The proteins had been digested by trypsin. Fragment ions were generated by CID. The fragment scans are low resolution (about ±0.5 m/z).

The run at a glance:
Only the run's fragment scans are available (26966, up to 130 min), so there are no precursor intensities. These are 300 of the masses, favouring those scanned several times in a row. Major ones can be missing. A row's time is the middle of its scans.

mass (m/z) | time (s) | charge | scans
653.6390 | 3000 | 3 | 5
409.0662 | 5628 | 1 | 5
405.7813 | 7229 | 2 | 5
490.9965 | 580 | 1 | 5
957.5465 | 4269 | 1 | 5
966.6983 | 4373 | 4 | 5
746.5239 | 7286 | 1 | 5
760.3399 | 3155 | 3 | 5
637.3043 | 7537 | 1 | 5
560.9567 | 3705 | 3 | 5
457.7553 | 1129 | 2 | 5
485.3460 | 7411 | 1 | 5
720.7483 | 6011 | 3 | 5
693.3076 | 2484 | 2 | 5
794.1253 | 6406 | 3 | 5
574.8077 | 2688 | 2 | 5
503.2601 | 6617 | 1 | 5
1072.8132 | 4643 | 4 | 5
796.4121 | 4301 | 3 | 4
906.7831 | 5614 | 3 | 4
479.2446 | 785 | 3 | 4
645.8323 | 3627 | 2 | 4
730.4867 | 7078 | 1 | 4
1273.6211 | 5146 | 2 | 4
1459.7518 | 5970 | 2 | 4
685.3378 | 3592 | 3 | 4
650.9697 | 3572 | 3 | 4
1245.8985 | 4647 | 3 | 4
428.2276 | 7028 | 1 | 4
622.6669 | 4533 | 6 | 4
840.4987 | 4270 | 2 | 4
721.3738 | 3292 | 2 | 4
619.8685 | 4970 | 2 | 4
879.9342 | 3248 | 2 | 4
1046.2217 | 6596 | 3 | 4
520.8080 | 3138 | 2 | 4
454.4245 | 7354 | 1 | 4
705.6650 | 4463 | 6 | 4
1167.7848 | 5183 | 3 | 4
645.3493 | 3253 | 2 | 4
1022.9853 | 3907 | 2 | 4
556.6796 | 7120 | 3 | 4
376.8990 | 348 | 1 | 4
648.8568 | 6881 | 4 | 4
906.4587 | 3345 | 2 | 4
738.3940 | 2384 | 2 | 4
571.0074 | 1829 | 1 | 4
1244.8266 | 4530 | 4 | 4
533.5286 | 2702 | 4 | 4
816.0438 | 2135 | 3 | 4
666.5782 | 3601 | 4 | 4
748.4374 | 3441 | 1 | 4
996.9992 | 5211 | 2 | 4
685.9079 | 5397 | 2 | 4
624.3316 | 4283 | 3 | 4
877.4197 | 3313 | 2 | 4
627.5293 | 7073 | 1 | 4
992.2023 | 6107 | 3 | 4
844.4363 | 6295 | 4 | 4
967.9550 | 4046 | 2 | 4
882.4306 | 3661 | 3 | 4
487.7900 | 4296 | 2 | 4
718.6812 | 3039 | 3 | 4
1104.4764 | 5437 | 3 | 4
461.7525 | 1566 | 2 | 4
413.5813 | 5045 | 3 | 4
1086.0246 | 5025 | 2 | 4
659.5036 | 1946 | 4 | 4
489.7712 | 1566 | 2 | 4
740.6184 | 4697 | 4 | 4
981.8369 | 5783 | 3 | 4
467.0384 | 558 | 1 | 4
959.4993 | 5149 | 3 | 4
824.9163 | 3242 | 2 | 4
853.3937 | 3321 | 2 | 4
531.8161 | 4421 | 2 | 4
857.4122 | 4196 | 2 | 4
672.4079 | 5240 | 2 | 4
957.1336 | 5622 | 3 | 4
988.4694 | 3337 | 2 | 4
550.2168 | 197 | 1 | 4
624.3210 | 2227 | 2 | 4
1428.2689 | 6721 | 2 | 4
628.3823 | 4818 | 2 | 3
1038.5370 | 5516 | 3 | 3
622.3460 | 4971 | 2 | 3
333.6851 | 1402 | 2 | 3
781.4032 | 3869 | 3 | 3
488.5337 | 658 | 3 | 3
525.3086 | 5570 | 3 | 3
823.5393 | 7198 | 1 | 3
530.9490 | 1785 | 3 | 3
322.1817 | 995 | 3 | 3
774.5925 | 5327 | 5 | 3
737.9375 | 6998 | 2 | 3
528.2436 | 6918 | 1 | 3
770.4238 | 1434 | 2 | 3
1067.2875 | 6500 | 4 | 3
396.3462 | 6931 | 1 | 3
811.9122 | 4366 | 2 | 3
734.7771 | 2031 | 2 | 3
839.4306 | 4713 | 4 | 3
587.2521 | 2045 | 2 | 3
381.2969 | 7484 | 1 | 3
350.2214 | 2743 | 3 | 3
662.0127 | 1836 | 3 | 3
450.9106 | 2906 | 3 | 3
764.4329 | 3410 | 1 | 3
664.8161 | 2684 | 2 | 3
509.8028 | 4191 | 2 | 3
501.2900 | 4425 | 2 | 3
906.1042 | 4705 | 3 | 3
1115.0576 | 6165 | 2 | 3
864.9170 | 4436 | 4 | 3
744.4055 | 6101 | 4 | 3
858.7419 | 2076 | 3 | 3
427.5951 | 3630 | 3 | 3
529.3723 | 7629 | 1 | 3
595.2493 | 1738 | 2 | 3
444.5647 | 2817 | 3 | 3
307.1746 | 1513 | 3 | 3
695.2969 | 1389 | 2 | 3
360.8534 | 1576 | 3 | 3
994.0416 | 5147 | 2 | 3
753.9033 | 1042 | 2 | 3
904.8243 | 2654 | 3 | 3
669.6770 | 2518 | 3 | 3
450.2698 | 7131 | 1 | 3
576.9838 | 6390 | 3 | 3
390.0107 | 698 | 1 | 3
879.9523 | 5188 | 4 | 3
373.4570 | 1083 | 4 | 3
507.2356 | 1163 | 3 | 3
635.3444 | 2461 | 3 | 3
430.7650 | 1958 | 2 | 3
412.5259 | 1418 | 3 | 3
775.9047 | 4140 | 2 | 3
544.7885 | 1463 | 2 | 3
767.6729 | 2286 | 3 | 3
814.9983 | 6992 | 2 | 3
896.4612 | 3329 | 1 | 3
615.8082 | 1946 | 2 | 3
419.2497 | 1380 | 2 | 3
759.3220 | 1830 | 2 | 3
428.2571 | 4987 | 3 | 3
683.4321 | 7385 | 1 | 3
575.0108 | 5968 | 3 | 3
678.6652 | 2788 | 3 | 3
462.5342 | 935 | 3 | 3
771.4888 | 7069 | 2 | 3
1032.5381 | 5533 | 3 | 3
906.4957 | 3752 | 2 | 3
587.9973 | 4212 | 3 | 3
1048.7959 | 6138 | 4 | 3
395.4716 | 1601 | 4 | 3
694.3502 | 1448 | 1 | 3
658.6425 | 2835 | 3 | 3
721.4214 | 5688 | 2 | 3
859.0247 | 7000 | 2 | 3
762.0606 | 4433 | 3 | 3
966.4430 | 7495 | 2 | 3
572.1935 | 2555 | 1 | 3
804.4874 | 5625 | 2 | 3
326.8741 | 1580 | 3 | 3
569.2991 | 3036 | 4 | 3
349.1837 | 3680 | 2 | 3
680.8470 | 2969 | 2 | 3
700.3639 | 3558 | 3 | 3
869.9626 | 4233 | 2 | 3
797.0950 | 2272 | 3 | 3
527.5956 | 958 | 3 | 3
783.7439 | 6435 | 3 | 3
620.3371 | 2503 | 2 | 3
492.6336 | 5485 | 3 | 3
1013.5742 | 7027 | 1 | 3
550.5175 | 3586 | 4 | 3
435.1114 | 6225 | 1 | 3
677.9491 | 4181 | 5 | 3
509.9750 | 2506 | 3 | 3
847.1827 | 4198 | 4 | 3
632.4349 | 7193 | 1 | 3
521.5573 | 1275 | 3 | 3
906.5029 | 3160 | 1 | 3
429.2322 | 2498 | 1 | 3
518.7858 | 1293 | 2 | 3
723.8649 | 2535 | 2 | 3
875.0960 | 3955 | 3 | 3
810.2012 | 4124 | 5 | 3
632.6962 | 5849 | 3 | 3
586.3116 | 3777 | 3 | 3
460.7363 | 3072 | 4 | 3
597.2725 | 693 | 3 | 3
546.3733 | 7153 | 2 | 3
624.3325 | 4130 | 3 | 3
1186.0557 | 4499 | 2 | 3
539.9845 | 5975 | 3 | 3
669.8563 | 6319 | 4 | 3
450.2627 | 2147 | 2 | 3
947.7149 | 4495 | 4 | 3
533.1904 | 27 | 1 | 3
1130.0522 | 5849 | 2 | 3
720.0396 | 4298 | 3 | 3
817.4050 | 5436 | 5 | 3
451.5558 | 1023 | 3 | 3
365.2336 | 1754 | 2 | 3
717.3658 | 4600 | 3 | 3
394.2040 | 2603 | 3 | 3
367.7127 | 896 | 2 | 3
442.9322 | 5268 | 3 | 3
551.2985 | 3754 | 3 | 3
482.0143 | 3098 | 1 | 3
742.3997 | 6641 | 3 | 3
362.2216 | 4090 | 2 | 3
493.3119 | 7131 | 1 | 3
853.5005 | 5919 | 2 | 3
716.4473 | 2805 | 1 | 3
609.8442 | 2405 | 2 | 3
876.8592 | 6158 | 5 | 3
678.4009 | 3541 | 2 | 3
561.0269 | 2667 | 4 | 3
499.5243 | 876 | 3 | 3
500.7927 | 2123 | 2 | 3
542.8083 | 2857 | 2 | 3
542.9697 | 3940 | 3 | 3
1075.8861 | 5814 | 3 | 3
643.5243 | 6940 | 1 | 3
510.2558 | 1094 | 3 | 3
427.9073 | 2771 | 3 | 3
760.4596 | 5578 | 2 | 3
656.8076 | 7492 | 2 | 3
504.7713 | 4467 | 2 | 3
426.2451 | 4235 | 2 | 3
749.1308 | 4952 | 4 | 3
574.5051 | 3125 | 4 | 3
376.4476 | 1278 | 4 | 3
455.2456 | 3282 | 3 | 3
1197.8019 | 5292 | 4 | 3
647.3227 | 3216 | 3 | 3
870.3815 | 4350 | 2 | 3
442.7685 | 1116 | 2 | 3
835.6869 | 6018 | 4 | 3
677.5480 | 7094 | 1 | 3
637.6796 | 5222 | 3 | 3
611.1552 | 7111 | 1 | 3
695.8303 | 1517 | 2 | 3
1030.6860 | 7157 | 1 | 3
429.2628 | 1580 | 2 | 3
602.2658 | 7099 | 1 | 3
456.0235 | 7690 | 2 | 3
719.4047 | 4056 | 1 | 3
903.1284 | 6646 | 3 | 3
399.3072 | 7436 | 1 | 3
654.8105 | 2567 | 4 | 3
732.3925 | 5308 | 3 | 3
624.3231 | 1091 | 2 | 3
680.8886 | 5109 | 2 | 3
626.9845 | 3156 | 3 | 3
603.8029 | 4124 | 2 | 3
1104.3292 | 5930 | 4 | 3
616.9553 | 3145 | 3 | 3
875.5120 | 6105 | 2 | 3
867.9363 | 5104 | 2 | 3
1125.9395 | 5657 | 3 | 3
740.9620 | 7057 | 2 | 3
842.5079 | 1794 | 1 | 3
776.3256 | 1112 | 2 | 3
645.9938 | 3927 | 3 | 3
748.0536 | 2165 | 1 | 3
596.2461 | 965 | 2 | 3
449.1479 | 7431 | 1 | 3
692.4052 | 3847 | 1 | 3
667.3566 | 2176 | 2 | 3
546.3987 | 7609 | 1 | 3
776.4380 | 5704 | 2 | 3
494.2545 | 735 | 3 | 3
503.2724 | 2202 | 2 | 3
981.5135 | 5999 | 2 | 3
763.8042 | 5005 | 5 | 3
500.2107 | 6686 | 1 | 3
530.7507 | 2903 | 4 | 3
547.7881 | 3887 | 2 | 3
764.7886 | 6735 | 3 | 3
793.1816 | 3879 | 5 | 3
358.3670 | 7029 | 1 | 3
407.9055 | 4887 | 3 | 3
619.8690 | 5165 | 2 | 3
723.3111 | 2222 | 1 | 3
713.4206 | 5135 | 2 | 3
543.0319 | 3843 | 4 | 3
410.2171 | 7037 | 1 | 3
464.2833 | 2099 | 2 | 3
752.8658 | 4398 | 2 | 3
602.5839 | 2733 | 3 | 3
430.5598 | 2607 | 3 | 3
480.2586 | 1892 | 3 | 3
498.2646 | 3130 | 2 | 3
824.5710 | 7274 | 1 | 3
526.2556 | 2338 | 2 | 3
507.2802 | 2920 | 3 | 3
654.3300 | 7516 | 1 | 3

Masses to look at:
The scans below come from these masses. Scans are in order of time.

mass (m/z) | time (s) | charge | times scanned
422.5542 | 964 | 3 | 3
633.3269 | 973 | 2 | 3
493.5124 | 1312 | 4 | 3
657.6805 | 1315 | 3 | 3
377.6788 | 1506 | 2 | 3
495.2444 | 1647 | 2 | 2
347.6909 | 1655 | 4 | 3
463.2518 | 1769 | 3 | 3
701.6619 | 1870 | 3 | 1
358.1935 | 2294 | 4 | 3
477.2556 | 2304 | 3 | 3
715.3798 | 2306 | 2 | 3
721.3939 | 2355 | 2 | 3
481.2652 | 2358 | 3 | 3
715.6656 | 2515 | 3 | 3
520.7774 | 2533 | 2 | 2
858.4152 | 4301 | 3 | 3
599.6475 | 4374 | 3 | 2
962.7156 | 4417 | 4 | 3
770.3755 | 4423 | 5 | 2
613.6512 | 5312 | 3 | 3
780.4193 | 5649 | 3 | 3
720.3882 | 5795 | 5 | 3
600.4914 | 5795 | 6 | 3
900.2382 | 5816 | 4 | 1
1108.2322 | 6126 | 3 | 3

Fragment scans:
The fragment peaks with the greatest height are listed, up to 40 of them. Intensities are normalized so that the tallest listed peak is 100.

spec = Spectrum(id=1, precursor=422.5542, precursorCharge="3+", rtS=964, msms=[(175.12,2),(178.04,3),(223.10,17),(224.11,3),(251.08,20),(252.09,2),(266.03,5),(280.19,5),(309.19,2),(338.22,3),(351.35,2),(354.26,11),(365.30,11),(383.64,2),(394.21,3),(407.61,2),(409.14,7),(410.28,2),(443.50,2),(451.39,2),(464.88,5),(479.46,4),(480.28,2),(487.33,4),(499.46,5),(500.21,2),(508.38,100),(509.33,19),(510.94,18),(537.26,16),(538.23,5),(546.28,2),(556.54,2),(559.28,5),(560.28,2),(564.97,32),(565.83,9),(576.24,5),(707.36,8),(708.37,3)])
ID: HIGGGHK[Acetyl]QAYR, probability 99%
Fragment matches: 175.12: y1, 338.22: y2, 409.14: y3, 537.26: y4, 707.36: y5, 354.26: y5^2+, 508.38: y9^2+, 564.97: y10^2+, 251.08: b2, 559.28: b6, 464.88: b9^2+, 223.10: a2, 365.30: b7^2+ or b4, 410.28: y3 iso1, 538.23: y4 iso1, 560.28: b6 iso1, 708.37: y5 iso1

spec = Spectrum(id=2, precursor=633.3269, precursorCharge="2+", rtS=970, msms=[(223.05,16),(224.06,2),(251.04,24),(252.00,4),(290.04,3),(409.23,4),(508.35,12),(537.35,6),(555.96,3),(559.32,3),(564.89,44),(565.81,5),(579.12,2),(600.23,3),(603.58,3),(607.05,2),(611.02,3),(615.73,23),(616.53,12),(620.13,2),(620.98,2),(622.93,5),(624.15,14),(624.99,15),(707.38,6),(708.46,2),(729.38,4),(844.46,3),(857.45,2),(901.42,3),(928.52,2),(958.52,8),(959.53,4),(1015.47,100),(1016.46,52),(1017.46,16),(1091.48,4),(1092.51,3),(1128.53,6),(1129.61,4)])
Same neutral mass as scan 1, at another charge and at about the same time. Shared peaks include scan 1's b2, b6, y3, y4, y5, y9^2+ and y10^2+.
ID: HIGGGHK[Acetyl]QAYR, probability 99%
Fragment matches: 409.23: y3, 537.35: y4, 707.38: y5, 844.46: y6, 901.42: y7, 958.52: y8, 1015.47: y9, 508.35: y9^2+, 1128.53: y10, 564.89: y10^2+, 251.04: b2, 559.32: b6, 729.38: b7, 857.45: b8, 928.52: b9, 1091.48: b10, 290.04: b3-H2O, 223.05: a2, 624.15: p-H2O^2+, 708.46: y5 iso1, 959.53: y8 iso1, 1016.46: y9 iso1, 1092.51: b10 iso1, 1129.61: y10 iso1

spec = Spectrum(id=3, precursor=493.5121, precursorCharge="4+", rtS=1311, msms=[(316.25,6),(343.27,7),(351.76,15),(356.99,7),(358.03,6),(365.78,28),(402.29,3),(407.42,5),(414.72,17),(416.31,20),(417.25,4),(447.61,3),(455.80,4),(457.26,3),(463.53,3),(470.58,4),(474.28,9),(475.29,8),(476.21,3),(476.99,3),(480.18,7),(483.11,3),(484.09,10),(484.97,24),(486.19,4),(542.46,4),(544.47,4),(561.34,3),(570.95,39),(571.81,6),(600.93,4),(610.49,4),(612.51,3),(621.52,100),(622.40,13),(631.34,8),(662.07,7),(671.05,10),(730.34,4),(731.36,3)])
ID: SRVC[Carbamidomethyl]QVTGK[Acetyl]RPVTGNNR, probability 90%
Fragment matches: 561.34: y5, 457.26: y8^2+, 542.46: y9^2+, 570.95: y10^2+, 621.52: y11^2+, 414.72: y11^3+, 671.05: y12^2+, 343.27: b3, 631.34: b5, 730.34: b6, 365.78: b6^2+, 416.31: b7^2+

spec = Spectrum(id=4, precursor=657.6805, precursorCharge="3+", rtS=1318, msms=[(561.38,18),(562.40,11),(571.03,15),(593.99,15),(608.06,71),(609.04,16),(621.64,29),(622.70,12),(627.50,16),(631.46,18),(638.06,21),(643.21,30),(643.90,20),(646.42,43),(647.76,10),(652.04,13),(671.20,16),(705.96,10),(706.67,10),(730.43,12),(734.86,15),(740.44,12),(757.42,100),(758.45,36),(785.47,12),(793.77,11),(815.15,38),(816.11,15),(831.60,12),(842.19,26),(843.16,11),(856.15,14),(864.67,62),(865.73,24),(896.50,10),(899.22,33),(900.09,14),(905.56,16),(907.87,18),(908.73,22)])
The same neutral mass as scan 3, in a different charge state and at about the same time. Shared peaks include that scan's b5, b6, y5, y11^2+ and y12^2+.
ID: SRVC[Carbamidomethyl]QVTGK[Acetyl]RPVTGNNR, probability 99%
Fragment matches: 561.38: y5, 757.42: y7, 621.64: y11^2+, 671.20: y12^2+, 815.15: y14^2+, 864.67: y15^2+, 631.46: b5, 730.43: b6, 831.60: b7, 608.06: b10^2+, 705.96: b12^2+, 842.19: b15^2+, 899.22: b16^2+, 652.04: p-H2O^3+, 758.45: y7 iso1

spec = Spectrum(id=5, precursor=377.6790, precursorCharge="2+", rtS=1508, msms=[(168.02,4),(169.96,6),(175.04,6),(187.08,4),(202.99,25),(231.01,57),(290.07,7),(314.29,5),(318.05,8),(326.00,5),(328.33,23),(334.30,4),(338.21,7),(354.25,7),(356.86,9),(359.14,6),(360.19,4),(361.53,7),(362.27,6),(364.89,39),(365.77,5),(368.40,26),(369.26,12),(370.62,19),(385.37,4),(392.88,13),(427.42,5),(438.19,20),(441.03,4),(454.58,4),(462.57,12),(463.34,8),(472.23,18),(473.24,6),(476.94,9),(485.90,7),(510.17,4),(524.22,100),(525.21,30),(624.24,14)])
ID: no confident match

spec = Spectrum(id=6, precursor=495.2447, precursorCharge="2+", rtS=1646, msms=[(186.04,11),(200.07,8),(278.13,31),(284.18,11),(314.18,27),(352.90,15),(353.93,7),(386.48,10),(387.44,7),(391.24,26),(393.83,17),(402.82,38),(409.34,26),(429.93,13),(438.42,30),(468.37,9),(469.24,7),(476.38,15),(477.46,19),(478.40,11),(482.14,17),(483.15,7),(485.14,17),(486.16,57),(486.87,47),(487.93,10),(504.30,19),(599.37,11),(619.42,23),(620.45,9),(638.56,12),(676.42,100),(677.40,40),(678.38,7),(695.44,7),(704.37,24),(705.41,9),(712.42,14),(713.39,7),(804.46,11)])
ID: GGAQGDLLCR, probability 99%
Fragment matches: 278.13: y2, 391.24: y3, 504.30: y4, 619.42: y5, 676.42: y6, 804.46: y7, 402.82: y7^2+, 438.42: y8^2+, 186.04: b3, 314.18: b4, 599.37: b7, 712.42: b8, 695.44: b8-NH3, 620.45: y5 iso1, 677.40: y6 iso1, 713.39: b8 iso1

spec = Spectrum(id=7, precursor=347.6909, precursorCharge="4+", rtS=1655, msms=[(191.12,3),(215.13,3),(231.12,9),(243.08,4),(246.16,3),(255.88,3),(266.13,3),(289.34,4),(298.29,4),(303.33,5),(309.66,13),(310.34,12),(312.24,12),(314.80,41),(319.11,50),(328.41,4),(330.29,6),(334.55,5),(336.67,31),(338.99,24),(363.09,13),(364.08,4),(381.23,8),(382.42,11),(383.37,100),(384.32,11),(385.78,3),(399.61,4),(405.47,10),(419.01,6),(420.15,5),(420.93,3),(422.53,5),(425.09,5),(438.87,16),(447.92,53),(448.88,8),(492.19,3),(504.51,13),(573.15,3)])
ID: DKHLEFSSLRR, probability 99%
Fragment matches: 309.66: y5^2+, 383.37: y6^2+, 447.92: y7^2+, 504.51: y8^2+, 336.67: y8^3+, 382.42: y9^3+, 381.23: b3, 312.24: b5^2+, 385.78: b6^2+, 405.47: b10^3+, 438.87: y7-H2O^2+, 363.09: b3-H2O

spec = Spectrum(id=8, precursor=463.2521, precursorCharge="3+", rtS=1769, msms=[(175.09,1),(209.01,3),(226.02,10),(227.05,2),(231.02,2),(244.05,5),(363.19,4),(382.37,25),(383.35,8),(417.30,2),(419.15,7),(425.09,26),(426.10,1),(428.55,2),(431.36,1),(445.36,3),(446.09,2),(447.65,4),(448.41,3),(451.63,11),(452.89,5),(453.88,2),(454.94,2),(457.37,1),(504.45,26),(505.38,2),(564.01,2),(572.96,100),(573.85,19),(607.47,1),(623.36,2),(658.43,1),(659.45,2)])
Same neutral mass as scan 7, in a different charge state, but 2 min later. Recurring here: that scan's y7^2+, y8^2+ and y9^3+.
ID: DKHLEFSSLRR, probability 99%
Fragment matches: 447.65: y7^2+, 504.45: y8^2+, 572.96: y9^2+, 382.37: y9^3+, 425.09: y10^3+, 244.05: b2, 623.36: b5, 226.02: b2-H2O, 363.19: b3-H2O

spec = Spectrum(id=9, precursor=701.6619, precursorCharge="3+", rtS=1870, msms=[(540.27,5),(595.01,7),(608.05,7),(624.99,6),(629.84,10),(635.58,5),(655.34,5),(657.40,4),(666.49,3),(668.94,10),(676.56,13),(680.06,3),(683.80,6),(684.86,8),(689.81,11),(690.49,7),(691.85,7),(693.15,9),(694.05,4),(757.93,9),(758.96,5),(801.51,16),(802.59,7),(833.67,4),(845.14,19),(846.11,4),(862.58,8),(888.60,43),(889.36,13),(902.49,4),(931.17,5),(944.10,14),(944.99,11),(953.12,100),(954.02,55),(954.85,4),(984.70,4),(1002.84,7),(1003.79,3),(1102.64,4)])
ID: VVESSSYYGKGYQDVEHR, probability 99%
Fragment matches: 540.27: y4, 655.34: y5, 595.01: y10^2+, 676.56: y11^2+, 757.93: y12^2+, 801.51: y13^2+, 845.14: y14^2+, 888.60: y15^2+, 953.12: y16^2+, 668.94: y17^3+, 944.10: y16-H2O^2+

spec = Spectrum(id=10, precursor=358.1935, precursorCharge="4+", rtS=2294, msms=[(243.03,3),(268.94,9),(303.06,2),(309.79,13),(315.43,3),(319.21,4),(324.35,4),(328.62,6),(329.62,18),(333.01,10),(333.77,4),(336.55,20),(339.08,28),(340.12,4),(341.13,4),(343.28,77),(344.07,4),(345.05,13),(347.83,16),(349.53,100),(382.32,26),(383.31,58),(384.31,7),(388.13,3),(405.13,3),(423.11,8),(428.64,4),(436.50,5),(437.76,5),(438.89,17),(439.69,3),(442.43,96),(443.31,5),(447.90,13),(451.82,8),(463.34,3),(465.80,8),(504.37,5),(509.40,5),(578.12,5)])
Relative to scan 7, this peptide measures about 42.01 Da heavier. Shared peaks include scan 7's y5^2+, y6^2+, y7^2+, y8^2+ and y9^3+. Shifted by that mass: scan 7's b3 to 423.11.
ID: DK[Acetyl]HLEFSSLRR, probability 95% or [Acetyl]-DKHLEFSSLRR, probability 5%
Fragment matches (best match): 309.79: y5^2+, 383.31: y6^2+, 447.90: y7^2+, 504.37: y8^2+, 382.32: y9^3+, 423.11: b3, 329.62: b8^3+, 438.89: y7-H2O^2+ or y10^3+

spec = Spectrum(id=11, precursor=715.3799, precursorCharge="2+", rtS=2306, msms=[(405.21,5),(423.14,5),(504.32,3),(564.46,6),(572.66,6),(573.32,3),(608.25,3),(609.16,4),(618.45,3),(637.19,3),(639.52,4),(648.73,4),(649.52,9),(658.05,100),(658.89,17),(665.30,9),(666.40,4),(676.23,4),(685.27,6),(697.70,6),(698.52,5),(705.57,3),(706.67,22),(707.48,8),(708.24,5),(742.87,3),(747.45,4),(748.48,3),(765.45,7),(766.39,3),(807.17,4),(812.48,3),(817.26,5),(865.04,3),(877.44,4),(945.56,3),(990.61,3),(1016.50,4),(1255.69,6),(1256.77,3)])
ID: DK[Acetyl]HLEFSSLRR, probability 95%
Fragment matches: 618.45: y5, 765.45: y6, 504.32: y8^2+, 658.05: y10^2+, 423.14: b3, 665.30: b5, 812.48: b6, 1255.69: b10, 747.45: y6-H2O, 877.44: y7-NH3, 990.61: y8-NH3, 405.21: b3-H2O, 706.67: p-H2O^2+, 666.40: b5 iso1, 766.39: y6 iso1, 1256.77: b10 iso1

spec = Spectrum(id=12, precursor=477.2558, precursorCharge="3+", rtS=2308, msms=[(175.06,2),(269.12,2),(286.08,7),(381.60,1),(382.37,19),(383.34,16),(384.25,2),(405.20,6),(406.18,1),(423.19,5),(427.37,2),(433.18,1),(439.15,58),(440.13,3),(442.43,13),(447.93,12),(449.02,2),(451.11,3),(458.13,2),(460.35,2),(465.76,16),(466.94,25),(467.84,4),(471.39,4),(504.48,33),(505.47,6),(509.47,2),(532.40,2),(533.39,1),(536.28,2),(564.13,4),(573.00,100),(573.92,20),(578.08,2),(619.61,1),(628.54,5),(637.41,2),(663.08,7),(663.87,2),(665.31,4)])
Same neutral mass as scan 11, at another charge and at about the same time. Shared peaks include that scan's b3, b5 and y8^2+.
ID: DK[Acetyl]HLEFSSLRR, probability 95%
Fragment matches: 447.93: y7^2+, 504.48: y8^2+, 573.00: y9^2+, 382.37: y9^3+, 439.15: y10^3+, 286.08: b2, 423.19: b3, 536.28: b4, 665.31: b5, 628.54: b10^2+, 405.20: b3-H2O, 471.39: p-H2O^3+, 406.18: b3-H2O iso1

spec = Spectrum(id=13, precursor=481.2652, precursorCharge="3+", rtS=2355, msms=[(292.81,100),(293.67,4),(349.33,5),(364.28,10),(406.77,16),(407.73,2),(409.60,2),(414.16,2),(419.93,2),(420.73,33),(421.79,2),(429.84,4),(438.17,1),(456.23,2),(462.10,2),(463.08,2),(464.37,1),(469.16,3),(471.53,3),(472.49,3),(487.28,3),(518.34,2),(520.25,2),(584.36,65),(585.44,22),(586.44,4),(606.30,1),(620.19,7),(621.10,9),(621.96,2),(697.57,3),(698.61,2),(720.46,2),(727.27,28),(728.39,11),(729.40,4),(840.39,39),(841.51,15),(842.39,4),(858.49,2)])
ID: EAAMRGEIPGLK[Acetyl]K, probability 85% or EAAMRGEIPGLKK[Acetyl], probability 10%
Fragment matches (best match): 487.28: y4, 584.36: y5, 292.81: y5^2+, 697.57: y6, 349.33: y6^2+, 520.25: y9^2+, 621.10: y11^2+, 429.84: b8^2+, 727.27: b7-H2O, 364.28: b7-H2O^2+, 840.39: b8-H2O, 420.73: b8-H2O^2+, 585.44: y5 iso1, 728.39: b7-H2O iso1, 841.51: b8-H2O iso1

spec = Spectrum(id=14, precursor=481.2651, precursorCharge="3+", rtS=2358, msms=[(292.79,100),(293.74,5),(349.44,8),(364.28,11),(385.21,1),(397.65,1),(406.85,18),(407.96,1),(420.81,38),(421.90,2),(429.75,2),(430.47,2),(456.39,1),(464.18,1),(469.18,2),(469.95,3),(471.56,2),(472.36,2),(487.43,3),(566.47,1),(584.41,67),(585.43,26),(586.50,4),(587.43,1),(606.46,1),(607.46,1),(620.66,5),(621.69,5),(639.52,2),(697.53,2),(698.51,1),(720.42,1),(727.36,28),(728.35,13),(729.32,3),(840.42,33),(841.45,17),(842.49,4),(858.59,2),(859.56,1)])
Same precursor as scan 13 and at about the same time. The peaks in common include that scan's b8^2+, y4, y5, y5^2+ and y6^2+.
ID: EAAMRGEIPGLK[Acetyl]K, probability 95%
Fragment matches: 487.43: y4, 584.41: y5, 292.79: y5^2+, 349.44: y6^2+, 621.69: y11^2+, 429.75: b8^2+, 727.36: b7-H2O, 364.28: b7-H2O^2+, 840.42: b8-H2O, 420.81: b8-H2O^2+, 585.43: y5 iso1, 728.35: b7-H2O iso1, 841.45: b8-H2O iso1

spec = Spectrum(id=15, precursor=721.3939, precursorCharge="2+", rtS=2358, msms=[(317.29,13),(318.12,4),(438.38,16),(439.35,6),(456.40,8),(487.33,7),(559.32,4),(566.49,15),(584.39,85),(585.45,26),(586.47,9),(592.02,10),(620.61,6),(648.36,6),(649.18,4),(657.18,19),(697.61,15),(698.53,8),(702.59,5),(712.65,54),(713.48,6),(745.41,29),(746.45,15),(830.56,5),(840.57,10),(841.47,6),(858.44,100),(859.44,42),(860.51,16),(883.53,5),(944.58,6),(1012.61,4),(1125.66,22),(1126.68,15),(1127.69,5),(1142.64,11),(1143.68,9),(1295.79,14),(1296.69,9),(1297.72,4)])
The same neutral mass as scan 13, at another charge and at about the same time. The peaks in common include that scan's y4, y5 and y6.
ID: EAAMRGEIPGLK[Acetyl]K, probability 99%
Fragment matches: 317.29: y2, 487.33: y4, 584.39: y5, 697.61: y6, 883.53: y8, 657.18: y12^2+, 559.32: b5, 745.41: b7, 858.44: b8, 1012.61: b10, 1125.66: b11, 1295.79: b12, 566.49: y5-H2O, 840.57: b8-H2O, 830.56: a8, 712.65: p-H2O^2+, 585.45: y5 iso1, 698.53: y6 iso1, 746.45: b7 iso1, 859.44: b8 iso1, 1126.68: b11 iso1, 1296.69: b12 iso1

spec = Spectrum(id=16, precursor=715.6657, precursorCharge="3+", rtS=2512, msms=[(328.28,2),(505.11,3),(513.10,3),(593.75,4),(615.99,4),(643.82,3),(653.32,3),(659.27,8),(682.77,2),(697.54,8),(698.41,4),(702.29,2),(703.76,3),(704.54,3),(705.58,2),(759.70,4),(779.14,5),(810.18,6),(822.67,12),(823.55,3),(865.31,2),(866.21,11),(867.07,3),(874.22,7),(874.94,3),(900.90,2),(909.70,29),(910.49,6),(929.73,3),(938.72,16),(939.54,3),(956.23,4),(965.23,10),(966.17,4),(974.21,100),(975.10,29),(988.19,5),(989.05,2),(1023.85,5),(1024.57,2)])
Relative to scan 9, the neutral mass is about 42.01 Da heavier. Shifted by that mass, divided by the ion's charge: scan 9's y10^2+ to 615.99, y11^2+ to 697.54, y12^2+ to 779.14, y13^2+ to 822.67, y14^2+ to 866.21.
ID: VVESSSYYGK[Acetyl]GYQDVEHR, probability 90%
Fragment matches: 615.99: y10^2+, 697.54: y11^2+, 779.14: y12^2+, 822.67: y13^2+, 866.21: y14^2+, 909.70: y15^2+, 974.21: y16^2+, 328.28: b3, 965.23: y16-H2O^2+ or y16-NH3^2+

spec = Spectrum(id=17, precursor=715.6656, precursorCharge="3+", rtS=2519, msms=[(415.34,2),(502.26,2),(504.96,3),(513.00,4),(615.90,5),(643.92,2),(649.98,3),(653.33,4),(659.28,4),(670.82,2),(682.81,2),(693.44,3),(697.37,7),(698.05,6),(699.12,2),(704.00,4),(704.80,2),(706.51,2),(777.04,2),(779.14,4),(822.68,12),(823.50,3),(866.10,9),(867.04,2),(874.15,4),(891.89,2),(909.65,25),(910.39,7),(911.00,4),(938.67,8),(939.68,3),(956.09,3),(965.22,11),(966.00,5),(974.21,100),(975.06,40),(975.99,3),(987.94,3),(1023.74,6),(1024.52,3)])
Same precursor as scan 16 and at about the same time. The peaks in common include scan 16's y10^2+, y11^2+, y12^2+, y13^2+, y14^2+, y15^2+ and y16^2+.
ID: VVESSSYYGK[Acetyl]GYQDVEHR, probability 90%
Fragment matches: 615.90: y10^2+, 697.37: y11^2+, 779.14: y12^2+, 822.68: y13^2+, 866.10: y14^2+, 909.65: y15^2+, 974.21: y16^2+, 1023.74: y17^2+, 415.34: b4, 502.26: b5, 965.22: y16-H2O^2+

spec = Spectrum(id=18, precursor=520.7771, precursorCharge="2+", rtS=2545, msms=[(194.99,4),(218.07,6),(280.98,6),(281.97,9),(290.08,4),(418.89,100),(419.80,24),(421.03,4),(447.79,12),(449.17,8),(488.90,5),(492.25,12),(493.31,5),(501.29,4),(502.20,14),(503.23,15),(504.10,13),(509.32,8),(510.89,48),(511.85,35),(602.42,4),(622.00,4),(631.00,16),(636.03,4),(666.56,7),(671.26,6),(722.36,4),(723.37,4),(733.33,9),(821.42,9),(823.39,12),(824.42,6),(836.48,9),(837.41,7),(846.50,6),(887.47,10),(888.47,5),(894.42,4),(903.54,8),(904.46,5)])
ID: HGLNVTTNGK, probability 99%
Fragment matches: 733.33: y7, 846.50: y8, 903.54: y9, 194.99: b2, 723.37: b7, 894.42: b9, 447.79: b9^2+, 502.20: y5-H2O, 602.42: y6-NH3, 290.08: b3-H2O, 503.23: b5-H2O or y5-NH3, 904.46: y9 iso1

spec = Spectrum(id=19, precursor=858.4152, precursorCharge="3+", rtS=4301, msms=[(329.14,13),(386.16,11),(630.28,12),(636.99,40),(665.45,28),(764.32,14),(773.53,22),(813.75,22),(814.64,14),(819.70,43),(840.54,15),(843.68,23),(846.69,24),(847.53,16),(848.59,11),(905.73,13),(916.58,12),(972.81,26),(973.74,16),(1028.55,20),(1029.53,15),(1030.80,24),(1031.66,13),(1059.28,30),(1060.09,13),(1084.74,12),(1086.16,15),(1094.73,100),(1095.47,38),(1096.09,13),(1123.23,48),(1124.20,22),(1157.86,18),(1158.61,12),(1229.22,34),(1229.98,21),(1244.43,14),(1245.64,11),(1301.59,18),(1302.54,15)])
ID: C[Carbamidomethyl]VEQIIEKDEGPFYTHLGAGPNV, probability 99%
Fragment matches: 329.14: y3, 386.16: y4, 764.32: y8, 1028.55: y10, 636.99: y12^2+, 665.45: y13^2+, 972.81: y18^2+, 1157.86: y21^2+, 630.28: b5, 1244.43: b10, 1301.59: b11, 773.53: b13^2+, 905.73: b15^2+, 1030.80: b17^2+, 1059.28: b18^2+, 1094.73: b19^2+, 1123.23: b20^2+, 819.70: b22^3+, 1029.53: y10 iso1, 1302.54: b11 iso1

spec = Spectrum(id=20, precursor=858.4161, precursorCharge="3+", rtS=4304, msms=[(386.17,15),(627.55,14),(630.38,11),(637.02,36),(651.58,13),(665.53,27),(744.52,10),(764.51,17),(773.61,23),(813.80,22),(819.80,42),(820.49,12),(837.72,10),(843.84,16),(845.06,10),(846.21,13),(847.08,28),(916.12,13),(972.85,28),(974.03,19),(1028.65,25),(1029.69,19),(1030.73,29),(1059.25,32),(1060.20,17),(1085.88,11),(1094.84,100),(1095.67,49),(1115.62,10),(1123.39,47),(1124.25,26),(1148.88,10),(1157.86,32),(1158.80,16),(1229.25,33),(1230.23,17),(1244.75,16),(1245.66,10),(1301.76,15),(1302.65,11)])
The same precursor as scan 19 and at about the same time. The peaks in common include scan 19's b22^3+, y4, y8, y10, y12^2+, y13^2+, y18^2+ and y21^2+.
ID: C[Carbamidomethyl]VEQIIEKDEGPFYTHLGAGPNV, probability 99%
Fragment matches: 386.17: y4, 627.55: y7, 764.51: y8, 1028.65: y10, 637.02: y12^2+, 665.53: y13^2+, 916.12: y17^2+, 972.85: y18^2+, 1157.86: y21^2+, 630.38: b5, 1115.62: b9, 1244.75: b10, 1301.76: b11, 651.58: b11^2+, 773.61: b13^2+, 1030.73: b17^2+, 1059.25: b18^2+, 1094.84: b19^2+, 1123.39: b20^2+, 819.80: b22^3+, 1148.88: y21-H2O^2+, 846.21: b14-H2O^2+, 1085.88: b19-H2O^2+, 1029.69: y10 iso1, 1245.66: b10 iso1, 1302.65: b11 iso1

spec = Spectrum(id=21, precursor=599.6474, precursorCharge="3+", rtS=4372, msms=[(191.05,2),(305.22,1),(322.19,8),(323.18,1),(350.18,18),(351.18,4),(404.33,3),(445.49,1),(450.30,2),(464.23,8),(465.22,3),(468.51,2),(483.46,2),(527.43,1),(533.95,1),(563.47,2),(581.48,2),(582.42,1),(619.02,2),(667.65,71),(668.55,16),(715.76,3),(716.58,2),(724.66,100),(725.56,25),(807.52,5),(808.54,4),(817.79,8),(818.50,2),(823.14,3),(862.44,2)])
ID: YWNPK[Acetyl]MKPFIFGAR, probability 98%
Fragment matches: 450.30: y4, 807.52: y7, 404.33: y7^2+, 468.51: y8^2+, 667.65: y11^2+, 724.66: y12^2+, 483.46: y12^3+, 350.18: b2, 464.23: b3, 862.44: b6, 322.19: a2, 351.18: b2 iso1, 465.22: b3 iso1, 808.54: y7 iso1

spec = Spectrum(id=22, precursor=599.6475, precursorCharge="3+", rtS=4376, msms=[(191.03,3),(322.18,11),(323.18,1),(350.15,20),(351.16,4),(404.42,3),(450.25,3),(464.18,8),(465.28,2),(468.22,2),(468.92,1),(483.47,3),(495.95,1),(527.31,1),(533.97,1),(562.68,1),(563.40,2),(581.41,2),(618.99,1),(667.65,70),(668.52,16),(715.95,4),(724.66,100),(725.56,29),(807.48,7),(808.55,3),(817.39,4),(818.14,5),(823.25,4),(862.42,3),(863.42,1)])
Same precursor as scan 21 and at about the same time. Recurring here: that scan's b3, b6, y4, y7, y7^2+, y11^2+, y12^2+ and y12^3+.
ID: YWNPK[Acetyl]MKPFIFGAR, probability 98%
Fragment matches: 450.25: y4, 807.48: y7, 404.42: y7^2+, 667.65: y11^2+, 724.66: y12^2+, 483.47: y12^3+, 817.39: y13^2+, 350.15: b2, 464.18: b3, 862.42: b6, 322.18: a2, 351.16: b2 iso1, 465.28: b3 iso1, 808.55: y7 iso1, 863.42: b6 iso1

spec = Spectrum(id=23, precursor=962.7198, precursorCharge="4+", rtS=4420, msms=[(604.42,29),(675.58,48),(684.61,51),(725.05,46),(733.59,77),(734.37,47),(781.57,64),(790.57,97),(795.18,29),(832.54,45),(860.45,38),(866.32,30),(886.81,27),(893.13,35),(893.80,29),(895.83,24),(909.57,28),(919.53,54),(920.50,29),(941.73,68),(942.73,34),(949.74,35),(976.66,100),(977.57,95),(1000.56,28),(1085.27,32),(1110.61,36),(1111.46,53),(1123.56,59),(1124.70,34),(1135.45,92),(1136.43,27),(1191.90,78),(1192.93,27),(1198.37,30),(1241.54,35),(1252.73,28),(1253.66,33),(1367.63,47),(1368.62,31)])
ID: EFGGKPEDEQLHVLPLYKVSDVDEFGSVEAQEEK, probability 90%
Fragment matches: 604.42: y5, 733.59: y6, 832.54: y7, 919.53: y8, 976.66: y9, 1123.56: y10, 1252.73: y11, 725.05: y19^3+, 1135.45: y20^2+, 860.45: b8, 790.57: b14^2+, 895.83: b16^2+, 866.32: b23^3+, 909.57: b24^3+, 684.61: b12^2+ or y12^2+, 795.18: y21^3+ or b21^3+, 1000.56: b27-H2O^3+ or b27-NH3^3+, 1191.90: y21^2+ or b21^2+, 1241.54: y22^2+ or b22^2+, 1367.63: y12 or b12, 920.50: y8 iso1, 1124.70: y10 iso1

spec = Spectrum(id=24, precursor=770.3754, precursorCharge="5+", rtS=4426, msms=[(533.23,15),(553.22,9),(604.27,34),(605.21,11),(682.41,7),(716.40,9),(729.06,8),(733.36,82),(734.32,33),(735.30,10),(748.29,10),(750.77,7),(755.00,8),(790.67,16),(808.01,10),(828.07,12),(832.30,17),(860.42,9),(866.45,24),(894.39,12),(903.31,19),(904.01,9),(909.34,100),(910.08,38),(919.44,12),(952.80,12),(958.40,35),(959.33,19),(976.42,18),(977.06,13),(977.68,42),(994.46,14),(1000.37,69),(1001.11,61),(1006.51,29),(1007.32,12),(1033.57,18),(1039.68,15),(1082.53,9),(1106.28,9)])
The same neutral mass as scan 23, in a different charge state and at about the same time. Recurring here: that scan's b8, b24^3+, y5, y6, y7, y8 and y9.
ID: EFGGKPEDEQLHVLPLYKVSDVDEFGSVEAQEEK, probability 90%
Fragment matches: 533.23: y4, 604.27: y5, 733.36: y6, 832.30: y7, 919.44: y8, 976.42: y9, 860.42: b8, 977.06: b17^2+, 909.34: b24^3+, 828.07: y22^3+ or b22^3+, 958.40: b25^3+ or y9-H2O, 605.21: y5 iso1, 734.32: y6 iso1

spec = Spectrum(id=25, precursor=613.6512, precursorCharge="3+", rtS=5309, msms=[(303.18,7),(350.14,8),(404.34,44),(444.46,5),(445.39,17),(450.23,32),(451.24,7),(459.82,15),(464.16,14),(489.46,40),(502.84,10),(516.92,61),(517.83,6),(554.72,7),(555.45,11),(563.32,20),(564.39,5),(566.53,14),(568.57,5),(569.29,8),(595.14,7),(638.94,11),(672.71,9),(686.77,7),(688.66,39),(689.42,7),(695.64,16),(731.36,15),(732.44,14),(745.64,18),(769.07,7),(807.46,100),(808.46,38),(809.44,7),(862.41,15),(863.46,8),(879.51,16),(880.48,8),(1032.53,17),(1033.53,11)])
Compared with scan 22, the neutral mass is about 42.01 Da heavier. Recurring here: scan 22's b2, b3, b6, y4, y7 and y7^2+. Moved by the same mass, divided by the ion's charge: that scan's y11^2+ to 688.66, y12^2+ to 745.64.
ID: YWNPK[Acetyl]MK[Acetyl]PFIFGAR, probability 90%
Fragment matches: 303.18: y3, 450.23: y4, 563.32: y5, 807.46: y7, 404.34: y7^2+, 489.46: y8^2+, 554.72: y9^2+, 688.66: y11^2+, 745.64: y12^2+, 350.14: b2, 464.16: b3, 731.36: b5, 862.41: b6, 1032.53: b7, 516.92: b7^2+, 638.94: b9^2+, 695.64: b10^2+, 769.07: b11^2+, 451.24: y4 iso1, 564.39: y5 iso1, 808.46: y7 iso1, 863.46: b6 iso1, 1033.53: b7 iso1

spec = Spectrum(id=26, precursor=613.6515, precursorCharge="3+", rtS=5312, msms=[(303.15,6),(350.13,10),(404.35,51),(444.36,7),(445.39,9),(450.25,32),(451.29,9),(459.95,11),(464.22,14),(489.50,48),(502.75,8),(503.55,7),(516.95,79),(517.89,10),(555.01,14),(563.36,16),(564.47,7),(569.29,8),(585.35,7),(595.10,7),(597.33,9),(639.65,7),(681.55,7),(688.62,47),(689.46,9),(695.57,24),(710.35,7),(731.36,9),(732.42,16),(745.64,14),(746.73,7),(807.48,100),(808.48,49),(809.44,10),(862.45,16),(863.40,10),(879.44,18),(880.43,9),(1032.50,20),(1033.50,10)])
Same precursor as scan 25 and at about the same time. Shared peaks include scan 25's y4, y5, y7, y7^2+, y8^2+, y9^2+, y11^2+ and y12^2+.
ID: YWNPK[Acetyl]MK[Acetyl]PFIFGAR, probability 90%
Fragment matches: 303.15: y3, 450.25: y4, 563.36: y5, 710.35: y6, 807.48: y7, 404.35: y7^2+, 489.50: y8^2+, 555.01: y9^2+, 688.62: y11^2+, 745.64: y12^2+, 350.13: b2, 464.22: b3, 731.36: b5, 862.45: b6, 1032.50: b7, 516.95: b7^2+, 695.57: b10^2+, 451.29: y4 iso1, 564.47: y5 iso1, 808.48: y7 iso1, 863.40: b6 iso1, 1033.50: b7 iso1

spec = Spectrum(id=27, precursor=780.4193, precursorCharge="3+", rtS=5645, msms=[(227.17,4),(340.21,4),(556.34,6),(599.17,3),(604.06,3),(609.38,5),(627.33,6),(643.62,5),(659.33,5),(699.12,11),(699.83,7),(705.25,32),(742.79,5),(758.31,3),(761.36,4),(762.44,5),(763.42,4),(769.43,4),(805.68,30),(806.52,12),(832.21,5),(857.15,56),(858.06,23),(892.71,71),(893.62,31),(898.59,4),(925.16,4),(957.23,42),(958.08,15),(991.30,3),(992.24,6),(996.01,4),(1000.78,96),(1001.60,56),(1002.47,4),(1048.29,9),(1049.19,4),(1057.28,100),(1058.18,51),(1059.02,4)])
ID: LLLSEACPLILDYHVALDNAR, probability 99%
Fragment matches: 659.33: y6, 758.31: y7, 805.68: y14^2+, 857.15: y15^2+, 892.71: y16^2+, 957.23: y17^2+, 1000.78: y18^2+, 1057.28: y19^2+, 705.25: y19^3+, 227.17: b2, 340.21: b3, 556.34: b5, 627.33: b6, 699.12: y19-H2O^3+, 609.38: b6-H2O

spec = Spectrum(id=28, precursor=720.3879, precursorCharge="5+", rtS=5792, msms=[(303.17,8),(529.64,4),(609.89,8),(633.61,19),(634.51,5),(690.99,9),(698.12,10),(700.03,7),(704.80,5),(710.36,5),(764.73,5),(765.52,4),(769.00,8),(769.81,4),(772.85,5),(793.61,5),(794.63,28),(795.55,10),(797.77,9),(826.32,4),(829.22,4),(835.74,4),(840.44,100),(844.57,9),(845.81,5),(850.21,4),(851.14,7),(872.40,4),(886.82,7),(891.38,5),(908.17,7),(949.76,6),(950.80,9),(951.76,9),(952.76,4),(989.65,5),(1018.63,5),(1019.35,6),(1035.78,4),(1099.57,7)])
ID: LKGLDASIEHDIVHGLQALPSRIEQMLSQDKR, probability 90%
Fragment matches: 303.17: y2, 794.63: y13^2+, 851.14: y14^2+, 950.80: y16^2+, 1035.78: y18^2+, 690.99: y18^3+, 793.61: b15^2+, 850.21: b16^2+, 609.89: b17^3+, 949.76: b18^2+, 633.61: b18^3+ or y5

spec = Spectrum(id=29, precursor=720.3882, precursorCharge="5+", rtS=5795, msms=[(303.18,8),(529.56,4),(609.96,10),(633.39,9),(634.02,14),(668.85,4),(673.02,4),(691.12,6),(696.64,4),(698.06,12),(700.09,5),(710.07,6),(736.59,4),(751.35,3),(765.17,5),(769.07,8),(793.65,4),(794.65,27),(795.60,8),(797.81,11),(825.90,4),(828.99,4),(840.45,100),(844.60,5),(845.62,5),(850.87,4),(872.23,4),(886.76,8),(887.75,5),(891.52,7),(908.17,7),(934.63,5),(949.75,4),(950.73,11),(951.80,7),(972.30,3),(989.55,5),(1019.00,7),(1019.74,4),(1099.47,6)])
Same precursor as scan 28 and at about the same time. The peaks in common include scan 28's b15^2+, b17^3+, b18^2+, y2, y13^2+ and y16^2+.
ID: LKGLDASIEHDIVHGLQALPSRIEQMLSQDKR, probability 99%
Fragment matches: 303.18: y2, 633.39: y5, 794.65: y13^2+, 950.73: y16^2+, 793.65: b15^2+, 609.96: b17^3+, 949.75: b18^2+

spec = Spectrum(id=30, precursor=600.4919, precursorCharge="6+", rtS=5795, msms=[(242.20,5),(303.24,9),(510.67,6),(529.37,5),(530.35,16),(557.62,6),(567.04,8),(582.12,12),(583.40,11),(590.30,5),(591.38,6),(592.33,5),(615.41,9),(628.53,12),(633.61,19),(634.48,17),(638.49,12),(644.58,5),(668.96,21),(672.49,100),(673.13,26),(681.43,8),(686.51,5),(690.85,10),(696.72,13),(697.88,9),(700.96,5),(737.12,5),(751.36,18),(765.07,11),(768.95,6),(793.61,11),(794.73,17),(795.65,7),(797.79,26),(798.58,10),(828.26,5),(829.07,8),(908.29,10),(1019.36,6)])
The same neutral mass as scan 29, at another charge and at about the same time. Recurring here: that scan's b15^2+, y2 and y13^2+.
ID: LKGLDASIEHDIVHGLQALPSRIEQMLSQDKR, probability 90%
Fragment matches: 303.24: y2, 794.73: y13^2+, 690.85: y18^3+, 242.20: b2, 590.30: b11^2+, 696.72: b13^2+, 765.07: b14^2+, 793.61: b15^2+, 908.29: b25^3+, 529.37: y4-NH3, 615.41: y5-H2O, 633.61: y5 or b18^3+

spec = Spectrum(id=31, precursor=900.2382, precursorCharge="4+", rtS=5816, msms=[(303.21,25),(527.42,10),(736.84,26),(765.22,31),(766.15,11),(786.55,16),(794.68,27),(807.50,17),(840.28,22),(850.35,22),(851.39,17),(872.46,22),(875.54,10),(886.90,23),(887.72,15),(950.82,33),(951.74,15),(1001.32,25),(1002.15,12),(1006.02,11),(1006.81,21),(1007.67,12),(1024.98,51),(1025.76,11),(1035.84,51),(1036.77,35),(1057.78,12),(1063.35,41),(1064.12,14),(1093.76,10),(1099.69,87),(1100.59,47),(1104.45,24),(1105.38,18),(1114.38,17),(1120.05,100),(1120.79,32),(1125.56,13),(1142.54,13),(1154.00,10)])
The same neutral mass as scan 30, at another charge and at about the same time. Recurring here: that scan's b14^2+, y2 and y13^2+.
ID: LKGLDASIEHDIVHGLQALPSRIEQMLSQDKR, probability 90%
Fragment matches: 303.21: y2, 794.68: y13^2+, 950.82: y16^2+, 1035.84: y18^2+, 1104.45: y19^2+, 1154.00: y20^2+, 807.50: y21^3+, 1024.98: y27^3+, 1063.35: y28^3+, 1120.05: y30^3+, 527.42: b5, 765.22: b14^2+, 850.35: b16^2+, 1006.02: b19^2+, 1099.69: b30^3+

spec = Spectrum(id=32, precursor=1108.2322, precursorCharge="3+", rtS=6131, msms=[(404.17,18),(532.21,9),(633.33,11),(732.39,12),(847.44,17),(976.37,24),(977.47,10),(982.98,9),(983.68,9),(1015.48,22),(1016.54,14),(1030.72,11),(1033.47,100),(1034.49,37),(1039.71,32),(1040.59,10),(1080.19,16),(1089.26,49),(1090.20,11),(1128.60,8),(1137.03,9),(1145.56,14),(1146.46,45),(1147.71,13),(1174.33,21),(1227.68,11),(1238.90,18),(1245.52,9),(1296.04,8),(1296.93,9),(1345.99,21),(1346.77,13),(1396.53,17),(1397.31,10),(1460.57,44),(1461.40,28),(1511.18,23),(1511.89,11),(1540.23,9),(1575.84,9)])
ID: EGGIYTPALREIESYDAVLVLGEDVTQTGAR, probability 90%
Fragment matches: 404.17: y4, 532.21: y5, 633.33: y6, 732.39: y7, 847.44: y8, 976.37: y9, 1033.47: y10, 1146.46: y11, 1245.52: y12, 1540.23: y28^2+, 982.98: b18^2+, 1039.71: b19^2+, 1089.26: b20^2+, 1145.56: b21^2+, 1174.33: b22^2+, 1238.90: b23^2+, 1296.04: b24^2+, 1345.99: b25^2+, 1396.53: b26^2+, 1460.57: b27^2+, 1511.18: b28^2+, 1015.48: y10-H2O, 1128.60: y11-H2O, 1227.68: y12-H2O, 1030.72: b19-H2O^2+, 1080.19: b20-H2O^2+, 1137.03: b21-NH3^2+ or b21-H2O^2+, 977.47: y9 iso1, 1016.54: y10-H2O iso1, 1034.49: y10 iso1

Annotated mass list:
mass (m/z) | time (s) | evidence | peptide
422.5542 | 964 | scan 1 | HIGGGHK[Acetyl]QAYR
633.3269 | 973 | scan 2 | HIGGGHK[Acetyl]QAYR
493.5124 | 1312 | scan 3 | SRVC[Carbamidomethyl]QVTGK[Acetyl]RPVTGNNR
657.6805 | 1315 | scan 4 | SRVC[Carbamidomethyl]QVTGK[Acetyl]RPVTGNNR
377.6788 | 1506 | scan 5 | no label
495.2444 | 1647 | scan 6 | GGAQGDLLCR
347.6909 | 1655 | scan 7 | DKHLEFSSLRR
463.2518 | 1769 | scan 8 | DKHLEFSSLRR
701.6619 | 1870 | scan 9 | VVESSSYYGKGYQDVEHR
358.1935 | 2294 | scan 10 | DK[Acetyl]HLEFSSLRR (site uncertain)
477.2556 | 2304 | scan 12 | DK[Acetyl]HLEFSSLRR
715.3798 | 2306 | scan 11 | DK[Acetyl]HLEFSSLRR
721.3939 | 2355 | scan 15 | EAAMRGEIPGLK[Acetyl]K
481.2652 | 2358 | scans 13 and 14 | EAAMRGEIPGLK[Acetyl]K
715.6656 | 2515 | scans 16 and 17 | VVESSSYYGK[Acetyl]GYQDVEHR
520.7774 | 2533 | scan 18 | HGLNVTTNGK
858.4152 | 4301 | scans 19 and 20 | C[Carbamidomethyl]VEQIIEKDEGPFYTHLGAGPNV
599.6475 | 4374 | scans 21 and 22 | YWNPK[Acetyl]MKPFIFGAR
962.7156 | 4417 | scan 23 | EFGGKPEDEQLHVLPLYKVSDVDEFGSVEAQEEK
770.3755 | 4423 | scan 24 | EFGGKPEDEQLHVLPLYKVSDVDEFGSVEAQEEK
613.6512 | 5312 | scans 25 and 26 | YWNPK[Acetyl]MK[Acetyl]PFIFGAR
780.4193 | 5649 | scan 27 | LLLSEACPLILDYHVALDNAR
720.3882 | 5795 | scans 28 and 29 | LKGLDASIEHDIVHGLQALPSRIEQMLSQDKR
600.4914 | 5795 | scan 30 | LKGLDASIEHDIVHGLQALPSRIEQMLSQDKR
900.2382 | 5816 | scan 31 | LKGLDASIEHDIVHGLQALPSRIEQMLSQDKR
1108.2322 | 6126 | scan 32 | EGGIYTPALREIESYDAVLVLGEDVTQTGAR